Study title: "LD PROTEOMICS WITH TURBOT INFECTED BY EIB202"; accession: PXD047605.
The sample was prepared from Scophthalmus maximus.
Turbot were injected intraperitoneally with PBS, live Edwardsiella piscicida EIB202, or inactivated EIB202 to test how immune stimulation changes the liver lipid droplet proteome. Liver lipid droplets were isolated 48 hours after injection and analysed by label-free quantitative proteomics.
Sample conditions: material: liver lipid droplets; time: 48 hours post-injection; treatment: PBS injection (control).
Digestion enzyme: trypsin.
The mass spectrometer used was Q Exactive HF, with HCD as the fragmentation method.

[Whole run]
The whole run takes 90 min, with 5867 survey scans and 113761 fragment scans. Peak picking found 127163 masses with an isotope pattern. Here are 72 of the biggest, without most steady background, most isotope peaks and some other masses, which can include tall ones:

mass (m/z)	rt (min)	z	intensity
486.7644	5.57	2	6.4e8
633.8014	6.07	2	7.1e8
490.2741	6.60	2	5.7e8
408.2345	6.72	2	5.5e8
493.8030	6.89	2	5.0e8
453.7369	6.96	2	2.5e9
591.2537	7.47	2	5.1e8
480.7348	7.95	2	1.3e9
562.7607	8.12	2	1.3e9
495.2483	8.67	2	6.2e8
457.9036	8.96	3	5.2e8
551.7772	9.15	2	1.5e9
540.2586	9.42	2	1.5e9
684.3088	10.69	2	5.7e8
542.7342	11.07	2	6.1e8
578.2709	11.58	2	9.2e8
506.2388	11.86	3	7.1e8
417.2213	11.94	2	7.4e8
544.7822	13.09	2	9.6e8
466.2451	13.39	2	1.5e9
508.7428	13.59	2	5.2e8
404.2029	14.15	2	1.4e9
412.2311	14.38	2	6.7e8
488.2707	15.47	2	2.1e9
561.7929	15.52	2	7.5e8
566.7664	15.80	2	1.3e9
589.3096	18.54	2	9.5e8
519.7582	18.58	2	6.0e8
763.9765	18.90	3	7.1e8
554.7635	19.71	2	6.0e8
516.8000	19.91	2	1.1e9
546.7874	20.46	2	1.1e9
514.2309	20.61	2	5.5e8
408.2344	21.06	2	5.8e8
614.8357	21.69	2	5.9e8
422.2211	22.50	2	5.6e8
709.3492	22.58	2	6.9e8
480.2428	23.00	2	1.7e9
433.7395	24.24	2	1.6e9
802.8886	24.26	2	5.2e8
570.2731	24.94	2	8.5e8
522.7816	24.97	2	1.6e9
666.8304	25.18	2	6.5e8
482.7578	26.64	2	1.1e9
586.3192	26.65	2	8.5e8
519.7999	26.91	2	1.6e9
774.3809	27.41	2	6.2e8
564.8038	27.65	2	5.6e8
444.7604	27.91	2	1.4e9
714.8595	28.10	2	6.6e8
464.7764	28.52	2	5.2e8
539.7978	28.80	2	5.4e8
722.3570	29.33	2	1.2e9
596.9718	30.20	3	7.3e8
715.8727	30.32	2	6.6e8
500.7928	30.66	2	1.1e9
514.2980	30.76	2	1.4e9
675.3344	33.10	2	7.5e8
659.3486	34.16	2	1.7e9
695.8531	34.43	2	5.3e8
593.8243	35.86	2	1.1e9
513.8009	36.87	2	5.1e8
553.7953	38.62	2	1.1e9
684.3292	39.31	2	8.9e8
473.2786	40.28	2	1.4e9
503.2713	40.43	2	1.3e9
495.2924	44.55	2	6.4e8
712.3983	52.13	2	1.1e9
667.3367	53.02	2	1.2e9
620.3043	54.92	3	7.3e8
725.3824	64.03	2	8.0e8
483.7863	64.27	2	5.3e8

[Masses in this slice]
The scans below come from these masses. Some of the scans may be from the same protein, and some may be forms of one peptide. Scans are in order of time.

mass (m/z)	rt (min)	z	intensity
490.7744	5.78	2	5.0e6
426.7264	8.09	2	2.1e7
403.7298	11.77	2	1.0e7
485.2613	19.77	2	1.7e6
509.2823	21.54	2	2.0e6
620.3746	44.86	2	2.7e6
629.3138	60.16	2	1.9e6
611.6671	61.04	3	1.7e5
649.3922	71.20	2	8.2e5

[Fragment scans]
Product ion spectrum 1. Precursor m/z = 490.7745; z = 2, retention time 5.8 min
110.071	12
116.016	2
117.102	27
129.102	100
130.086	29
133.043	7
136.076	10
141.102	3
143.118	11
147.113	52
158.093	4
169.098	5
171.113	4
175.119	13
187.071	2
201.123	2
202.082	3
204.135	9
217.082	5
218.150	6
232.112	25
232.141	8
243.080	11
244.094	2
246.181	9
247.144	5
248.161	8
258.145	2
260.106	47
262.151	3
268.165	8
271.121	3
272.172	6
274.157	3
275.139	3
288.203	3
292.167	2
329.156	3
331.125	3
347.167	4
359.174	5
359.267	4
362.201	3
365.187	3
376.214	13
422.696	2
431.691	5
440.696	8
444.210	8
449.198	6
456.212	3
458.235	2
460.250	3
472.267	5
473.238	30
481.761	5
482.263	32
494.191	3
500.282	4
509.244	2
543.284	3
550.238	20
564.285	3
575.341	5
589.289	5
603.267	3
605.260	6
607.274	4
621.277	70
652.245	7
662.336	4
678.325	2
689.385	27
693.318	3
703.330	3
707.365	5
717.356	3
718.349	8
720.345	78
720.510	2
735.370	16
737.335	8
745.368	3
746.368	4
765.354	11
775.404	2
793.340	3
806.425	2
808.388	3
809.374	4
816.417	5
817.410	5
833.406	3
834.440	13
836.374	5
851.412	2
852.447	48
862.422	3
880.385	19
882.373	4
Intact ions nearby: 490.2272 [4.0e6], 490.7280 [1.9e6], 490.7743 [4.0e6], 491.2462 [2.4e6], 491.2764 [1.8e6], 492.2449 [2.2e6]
Interpreted peaks: y1 147.113; y2 246.181; y3 359.267; y5 575.341; y6 689.385; y7 852.447; b2 292.167; b6 735.370; b7 834.440; y1-H2O 129.102; y1-NH3 130.086; b2-H2O 274.157; b2-NH3 275.139; b5-NH3 605.260; b6-H2O 717.356; b6-NH3 718.349; b7-NH3 817.410; precursor-NH3++ 482.263; internal NSE 331.125; internal NSEL 444.210; internal YNSE 494.191; Y immonium 136.076
Best hit: KYNSELVK
Estimated probability: 99%
From: Mitochondrial fission 1 protein (F2P81_018274, A0A6A4S9D2)
Another precursor seems to contribute: VC[Carbamidomethyl]VATC[Carbamidomethyl]NR/2 at m/z 490.22, with y1 175.119; b2 260.106; b3 359.174; y4 550.238; y5 621.277; y6 720.345; y7 880.385

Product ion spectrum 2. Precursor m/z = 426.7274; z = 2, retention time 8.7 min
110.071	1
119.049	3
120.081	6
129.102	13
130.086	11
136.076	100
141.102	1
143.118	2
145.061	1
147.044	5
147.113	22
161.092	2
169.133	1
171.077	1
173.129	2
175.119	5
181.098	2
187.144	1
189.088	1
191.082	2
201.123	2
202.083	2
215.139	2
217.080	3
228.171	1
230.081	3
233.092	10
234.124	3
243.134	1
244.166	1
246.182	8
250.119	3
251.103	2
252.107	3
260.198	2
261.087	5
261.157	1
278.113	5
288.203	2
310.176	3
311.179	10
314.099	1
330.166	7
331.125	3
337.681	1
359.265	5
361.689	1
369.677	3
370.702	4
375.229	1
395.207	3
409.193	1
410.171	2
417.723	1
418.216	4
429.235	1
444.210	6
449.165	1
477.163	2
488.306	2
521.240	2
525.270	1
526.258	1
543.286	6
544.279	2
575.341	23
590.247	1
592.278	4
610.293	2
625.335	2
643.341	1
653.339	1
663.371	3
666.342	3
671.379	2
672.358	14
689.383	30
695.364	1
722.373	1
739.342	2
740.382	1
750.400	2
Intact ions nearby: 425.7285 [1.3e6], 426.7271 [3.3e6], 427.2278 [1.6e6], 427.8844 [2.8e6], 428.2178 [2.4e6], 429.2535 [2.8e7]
Compared with scan 1, this peptide measures about 128.09 Da lighter. Recurring here: that scan's y1, y2, y3, y5 and y6.
Interpreted peaks: y1 147.113; y2 246.182; y3 359.265; y4 488.306; y5 575.341; y6 689.383; b2 278.113; y1-H2O 129.102; y1-NH3 130.086; y2-H2O 228.171; y6-H2O 671.379; y6-NH3 672.358; b2-NH3 261.087; b4-NH3 477.163; b5-NH3 590.247; a2 250.119; precursor-H2O++ 417.723; precursor-NH3++ 418.216; internal SE-CO 189.088; internal NS 202.083; internal EL-CO 215.139; internal SE 217.080; internal EL 243.134; internal SEL 330.166; internal NSE 331.125; internal SELV 429.235; internal NSEL 444.210; Y immonium 136.076
Best hit: YNSELVK
Estimated probability: 98%
From: Mitochondrial fission 1 protein (F2P81_018274, A0A6A4S9D2)

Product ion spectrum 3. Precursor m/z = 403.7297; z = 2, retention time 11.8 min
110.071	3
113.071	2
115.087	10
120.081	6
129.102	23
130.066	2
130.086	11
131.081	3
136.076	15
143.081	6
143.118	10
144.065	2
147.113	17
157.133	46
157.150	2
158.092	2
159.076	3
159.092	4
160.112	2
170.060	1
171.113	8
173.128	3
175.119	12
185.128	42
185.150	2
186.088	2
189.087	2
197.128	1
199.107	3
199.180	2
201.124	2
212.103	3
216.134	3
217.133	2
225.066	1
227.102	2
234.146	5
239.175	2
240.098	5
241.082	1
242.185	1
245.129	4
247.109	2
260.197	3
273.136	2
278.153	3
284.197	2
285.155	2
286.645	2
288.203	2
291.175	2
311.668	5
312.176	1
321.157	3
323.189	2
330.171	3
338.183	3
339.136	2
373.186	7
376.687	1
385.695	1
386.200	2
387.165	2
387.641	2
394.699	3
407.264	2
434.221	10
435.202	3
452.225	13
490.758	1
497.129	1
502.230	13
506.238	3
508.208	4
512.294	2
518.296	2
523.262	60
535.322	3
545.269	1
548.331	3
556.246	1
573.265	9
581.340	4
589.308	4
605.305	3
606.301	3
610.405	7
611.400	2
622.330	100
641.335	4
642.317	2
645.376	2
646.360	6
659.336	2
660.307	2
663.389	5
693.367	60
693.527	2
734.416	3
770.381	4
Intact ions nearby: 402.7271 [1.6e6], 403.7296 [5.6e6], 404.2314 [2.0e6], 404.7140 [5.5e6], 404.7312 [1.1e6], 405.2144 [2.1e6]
Interpreted peaks: y1 175.119; y2 338.183; y3 452.225; y4 523.262; y5 622.330; y5++ 311.668; y6 693.367; b2 185.128; b3 284.197; y1-NH3 158.092; y2-NH3 321.157; y3-NH3 435.202; y4-NH3 506.238; y5-NH3 605.305; a2 157.133; internal AV-CO 143.118; internal AV 171.113; internal AN 186.088; internal VAN 285.155; Y immonium 136.076
Best hit: LAVANYR
Estimated probability: 99%
From: Mitochondrial fission 1 protein (F2P81_018274, A0A6A4S9D2)

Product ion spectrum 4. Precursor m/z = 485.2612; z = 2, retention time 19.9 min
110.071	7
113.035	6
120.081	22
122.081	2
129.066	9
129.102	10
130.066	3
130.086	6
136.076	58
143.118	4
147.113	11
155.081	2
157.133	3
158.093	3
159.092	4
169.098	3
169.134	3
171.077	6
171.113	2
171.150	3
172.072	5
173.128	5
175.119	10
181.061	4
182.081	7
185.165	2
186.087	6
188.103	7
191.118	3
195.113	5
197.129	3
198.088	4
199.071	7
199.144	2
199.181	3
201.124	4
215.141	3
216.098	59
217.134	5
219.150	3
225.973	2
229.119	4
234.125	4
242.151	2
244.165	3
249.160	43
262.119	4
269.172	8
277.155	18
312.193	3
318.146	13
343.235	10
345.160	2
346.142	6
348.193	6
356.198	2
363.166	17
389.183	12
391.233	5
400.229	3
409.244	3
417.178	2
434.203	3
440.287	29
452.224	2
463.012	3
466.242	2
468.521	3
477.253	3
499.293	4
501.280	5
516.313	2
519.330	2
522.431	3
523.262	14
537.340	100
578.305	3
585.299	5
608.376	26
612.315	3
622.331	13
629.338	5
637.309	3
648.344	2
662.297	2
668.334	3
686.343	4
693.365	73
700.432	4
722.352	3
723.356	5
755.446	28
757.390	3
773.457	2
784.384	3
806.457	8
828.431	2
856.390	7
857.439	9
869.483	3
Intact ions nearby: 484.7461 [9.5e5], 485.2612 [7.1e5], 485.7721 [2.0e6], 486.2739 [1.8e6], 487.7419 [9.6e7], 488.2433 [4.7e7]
Compared with scan 3, this peptide measures about 163.06 Da heavier. Shared peaks include that scan's y1, y3, y4, y5 and y6. Moved by the same mass: scan 3's b2 to 348.193 (b3 here).
Interpreted peaks: y1 175.119; y3 452.224; y4 523.262; y5 622.331; y6 693.365; y7 806.457; b2 277.155; b3 348.193; y1-NH3 158.093; a2 249.160; internal AVA 242.151; Y immonium 136.076
Best hit: YLAVANYR
Estimated probability: 99%
From: Mitochondrial fission 1 protein (F2P81_018274, A0A6A4S9D2)

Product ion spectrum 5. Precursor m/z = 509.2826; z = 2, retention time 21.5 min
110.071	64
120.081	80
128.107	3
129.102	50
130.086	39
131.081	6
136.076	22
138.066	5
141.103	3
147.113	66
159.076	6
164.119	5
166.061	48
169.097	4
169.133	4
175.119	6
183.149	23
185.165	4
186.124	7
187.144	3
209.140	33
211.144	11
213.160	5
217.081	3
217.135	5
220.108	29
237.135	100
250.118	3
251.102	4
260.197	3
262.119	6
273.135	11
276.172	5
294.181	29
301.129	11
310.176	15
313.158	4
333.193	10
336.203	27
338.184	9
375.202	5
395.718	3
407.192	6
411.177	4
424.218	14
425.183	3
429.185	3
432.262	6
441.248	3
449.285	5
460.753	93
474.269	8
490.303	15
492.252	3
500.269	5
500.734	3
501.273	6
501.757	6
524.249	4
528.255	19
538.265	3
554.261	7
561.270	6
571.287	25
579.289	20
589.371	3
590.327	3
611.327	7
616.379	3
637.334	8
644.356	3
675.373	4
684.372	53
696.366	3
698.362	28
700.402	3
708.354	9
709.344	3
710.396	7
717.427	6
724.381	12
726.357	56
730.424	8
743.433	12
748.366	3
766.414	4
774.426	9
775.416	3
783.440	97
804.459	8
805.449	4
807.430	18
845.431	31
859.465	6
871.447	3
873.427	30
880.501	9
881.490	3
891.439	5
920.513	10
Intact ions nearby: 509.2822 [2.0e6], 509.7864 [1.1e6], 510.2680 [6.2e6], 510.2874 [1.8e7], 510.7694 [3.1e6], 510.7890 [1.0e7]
Interpreted peaks: y1 147.113; y2 294.181; y4 490.303; y5 589.371; y6 717.427; y7 880.501; b2 301.129; b3 429.185; b4 528.255; b5++ 313.158; b6 724.381; b7 871.447; y1-H2O 129.102; y1-NH3 130.086; y2-H2O 276.172; y6-NH3 700.402; b3-H2O 411.177; a2 273.135; precursor-H2O++ 500.269; H immonium 110.071; F immonium 120.081; Y immonium 136.076
Best hit: HYQVPVFK
Estimated probability: 90%
From: ZP domain-containing protein (F2P81_020085, A0A6A4S9J2)
Another precursor seems to contribute: ASENAIVWK/2 at m/z 509.27, with b2 159.076; y2 333.193; y3 432.262; y5 616.379; y6 730.424; y7 859.465

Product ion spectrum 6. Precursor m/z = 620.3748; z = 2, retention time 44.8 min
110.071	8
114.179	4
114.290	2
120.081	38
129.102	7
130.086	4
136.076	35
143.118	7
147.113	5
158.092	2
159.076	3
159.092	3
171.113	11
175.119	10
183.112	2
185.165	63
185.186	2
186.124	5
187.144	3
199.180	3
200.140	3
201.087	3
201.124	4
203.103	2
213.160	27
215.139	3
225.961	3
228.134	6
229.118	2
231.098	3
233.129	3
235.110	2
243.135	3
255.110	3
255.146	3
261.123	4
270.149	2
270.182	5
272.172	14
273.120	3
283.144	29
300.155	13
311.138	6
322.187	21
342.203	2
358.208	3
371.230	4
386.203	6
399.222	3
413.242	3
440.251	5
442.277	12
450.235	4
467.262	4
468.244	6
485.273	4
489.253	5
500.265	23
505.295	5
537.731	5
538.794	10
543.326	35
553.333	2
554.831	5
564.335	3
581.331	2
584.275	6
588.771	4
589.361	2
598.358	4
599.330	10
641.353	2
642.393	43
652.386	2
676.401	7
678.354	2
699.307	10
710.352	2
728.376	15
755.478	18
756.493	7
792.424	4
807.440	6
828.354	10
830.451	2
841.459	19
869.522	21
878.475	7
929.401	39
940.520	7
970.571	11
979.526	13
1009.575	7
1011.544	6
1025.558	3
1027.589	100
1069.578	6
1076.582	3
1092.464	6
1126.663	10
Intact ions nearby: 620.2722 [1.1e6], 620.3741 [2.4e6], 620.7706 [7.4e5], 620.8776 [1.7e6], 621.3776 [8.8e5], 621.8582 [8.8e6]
Interpreted peaks: y1 175.119; y2 272.172; y4 442.277; y5 543.326; y6 642.393; y7 755.478; y8 869.522; y9 970.571; y10 1027.589; y11 1126.663; b2 213.160; b3 270.182; b4 371.230; b5 485.273; b6 598.358; y1-NH3 158.092; y2-NH3 255.146; y10-H2O 1009.575; y10-H2O++ 505.295; y11-H2O++ 554.831; b5-H2O 467.262; b5-NH3 468.244; b6-NH3 581.331; a2 185.165; internal GT 159.076; internal VT-H2O 183.112; internal NL-CO 200.140; internal VT 201.124; internal NL 228.134; internal GTN-H2O 255.110; internal GTN 273.120; internal GTNL 386.203
Best hit: IVGTNLVTGLPR
Estimated probability: 99%
From: ZP domain-containing protein (F2P81_020085, A0A6A4S9J2)
Another precursor seems to contribute: VAEVLEVPPMR/2 at m/z 620.34, with b2 171.113; b3 300.155; b4 399.222; y4 500.265; y5 599.330; b6 641.353; y6 728.376; y7 841.459; y9 1069.578

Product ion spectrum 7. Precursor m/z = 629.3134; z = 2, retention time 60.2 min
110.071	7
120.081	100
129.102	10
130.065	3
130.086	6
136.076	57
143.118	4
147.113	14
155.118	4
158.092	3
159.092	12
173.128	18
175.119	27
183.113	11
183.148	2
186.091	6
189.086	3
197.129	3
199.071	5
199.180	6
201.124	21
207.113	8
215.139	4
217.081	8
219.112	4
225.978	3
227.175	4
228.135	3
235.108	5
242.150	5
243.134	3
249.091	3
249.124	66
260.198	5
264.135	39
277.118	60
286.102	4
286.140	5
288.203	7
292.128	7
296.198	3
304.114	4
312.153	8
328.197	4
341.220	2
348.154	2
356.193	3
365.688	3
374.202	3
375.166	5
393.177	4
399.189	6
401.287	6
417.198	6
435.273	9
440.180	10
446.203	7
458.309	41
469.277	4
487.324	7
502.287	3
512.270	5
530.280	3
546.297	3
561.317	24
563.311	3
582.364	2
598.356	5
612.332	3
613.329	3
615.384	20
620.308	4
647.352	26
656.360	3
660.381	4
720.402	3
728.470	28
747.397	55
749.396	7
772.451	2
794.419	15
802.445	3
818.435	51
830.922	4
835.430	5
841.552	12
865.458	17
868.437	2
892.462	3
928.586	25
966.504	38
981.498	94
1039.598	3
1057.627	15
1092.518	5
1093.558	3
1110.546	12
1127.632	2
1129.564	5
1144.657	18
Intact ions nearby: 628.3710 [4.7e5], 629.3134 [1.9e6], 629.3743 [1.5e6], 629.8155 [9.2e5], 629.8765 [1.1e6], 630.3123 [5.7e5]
Interpreted peaks: y1 175.119; y2 288.203; y3 401.287; y4 561.317; y5 747.397; y5++ 374.202; y6 818.435; y7 981.498; y8 1110.546; b2 277.118; b3 440.180; y1-NH3 158.092; y5-NH3++ 365.688; a2 249.124; precursor-H2O++ 620.308; internal LI-CO 199.180; internal YA-CO 207.113; internal LI 227.175; internal YA 235.108; F immonium 120.081; Y immonium 136.076; W immonium 159.092
Best hit: FEYAWC[Carbamidomethyl]LIR
Estimated probability: 90%
From: Mitochondrial fission 1 protein (F2P81_018274, A0A6A4S9D2)
Another precursor seems to contribute: LSESLIQNLIK/2 at m/z 629.37, with y1 147.113; b2 201.124; y2 260.198; b4 417.198; y4 487.324; b5 530.280; y5 615.384; y6 728.470; y7 841.552; y8 928.586; y9 1057.627; y10 1144.657

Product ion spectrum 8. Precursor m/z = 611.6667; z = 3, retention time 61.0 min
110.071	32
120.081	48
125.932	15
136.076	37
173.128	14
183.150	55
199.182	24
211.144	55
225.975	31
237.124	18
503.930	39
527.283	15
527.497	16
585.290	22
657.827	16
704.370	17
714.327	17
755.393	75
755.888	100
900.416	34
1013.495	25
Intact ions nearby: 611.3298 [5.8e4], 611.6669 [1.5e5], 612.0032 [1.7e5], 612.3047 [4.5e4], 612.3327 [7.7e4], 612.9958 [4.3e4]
Interpreted peaks: y4 585.290; y5 714.327; y6 900.416; y7 1013.495; y12++ 755.393; b2 211.144; a2 183.150; H immonium 110.071; y12++ isotope 755.888
Best hit: IPLPVSNVLWEHC[Carbamidomethyl]IR
Estimated probability: 90%
From: Putative coiled-coil domain-containing protein 132 (SMAX5B_009609, A0A2U9CYK8)

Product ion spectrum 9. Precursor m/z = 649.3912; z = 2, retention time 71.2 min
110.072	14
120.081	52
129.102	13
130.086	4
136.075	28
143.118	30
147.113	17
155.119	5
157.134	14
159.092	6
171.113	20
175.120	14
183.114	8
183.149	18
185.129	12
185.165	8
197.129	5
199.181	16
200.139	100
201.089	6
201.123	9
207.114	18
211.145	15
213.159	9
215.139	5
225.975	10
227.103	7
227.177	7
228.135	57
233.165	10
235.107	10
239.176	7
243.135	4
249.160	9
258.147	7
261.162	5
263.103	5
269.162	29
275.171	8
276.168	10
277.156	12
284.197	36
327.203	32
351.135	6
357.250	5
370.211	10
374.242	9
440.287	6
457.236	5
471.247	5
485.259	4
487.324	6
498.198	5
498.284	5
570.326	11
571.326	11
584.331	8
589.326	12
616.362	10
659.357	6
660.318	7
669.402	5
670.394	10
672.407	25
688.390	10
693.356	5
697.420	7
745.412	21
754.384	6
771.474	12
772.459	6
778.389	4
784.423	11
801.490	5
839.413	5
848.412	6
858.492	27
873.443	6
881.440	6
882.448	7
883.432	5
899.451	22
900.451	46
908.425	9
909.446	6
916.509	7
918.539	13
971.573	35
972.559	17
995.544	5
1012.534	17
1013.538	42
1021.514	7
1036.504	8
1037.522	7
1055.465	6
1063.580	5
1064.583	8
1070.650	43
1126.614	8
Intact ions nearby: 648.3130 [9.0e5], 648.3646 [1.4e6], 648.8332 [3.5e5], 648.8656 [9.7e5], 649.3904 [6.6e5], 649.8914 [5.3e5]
Interpreted peaks: y1 147.113; y2 275.171; y3 374.242; y4 487.324; y5 616.362; y6 745.412; y7 858.492; y8 971.573; y9 1070.650; b2 228.135; b3 327.203; b4 440.287; y1-H2O 129.102; y1-NH3 130.086; y2-NH3 258.147; a2 200.139; internal EELV 471.247; internal LLEE 485.259
Best hit: [Carbamidomethyl]-GIVLLEELVQK
Estimated probability: 60%
From: Mitochondrial fission 1 protein (F2P81_018274, A0A6A4S9D2), if the peptide is right

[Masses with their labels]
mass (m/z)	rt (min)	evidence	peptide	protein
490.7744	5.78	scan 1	KYNSELVK	Mitochondrial fission 1 protein (A0A6A4S9D2)
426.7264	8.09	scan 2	YNSELVK	Mitochondrial fission 1 protein (A0A6A4S9D2)
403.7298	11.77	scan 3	LAVANYR	Mitochondrial fission 1 protein (A0A6A4S9D2)
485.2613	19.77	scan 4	YLAVANYR	Mitochondrial fission 1 protein (A0A6A4S9D2)
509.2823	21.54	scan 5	HYQVPVFK	ZP domain-containing protein (A0A6A4S9J2)
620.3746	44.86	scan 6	IVGTNLVTGLPR	ZP domain-containing protein (A0A6A4S9J2)
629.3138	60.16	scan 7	FEYAWC[Carbamidomethyl]LIR	Mitochondrial fission 1 protein (A0A6A4S9D2)
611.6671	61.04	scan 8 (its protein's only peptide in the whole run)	IPLPVSNVLWEHC[Carbamidomethyl]IR	Putative coiled-coil domain-containing protein 132 (A0A2U9CYK8) (rests on one peptide)
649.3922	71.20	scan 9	[Carbamidomethyl]-GIVLLEELVQK (uncertain)	Mitochondrial fission 1 protein (A0A6A4S9D2), if the peptide is right

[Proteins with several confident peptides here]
- Scans 1, 2, 3, 4 and 7: 5 peptides of Mitochondrial fission 1 protein (F2P81_018274, A0A6A4S9D2). These scans cover residues 319-326, 335-343 and 375-382 of its 453 residues. Scan 9 may belong here too.
- Scans 5 and 6: 2 peptides of ZP domain-containing protein (F2P81_020085, A0A6A4S9J2). These scans cover residues 343-354 and 494-501 of its 558 residues.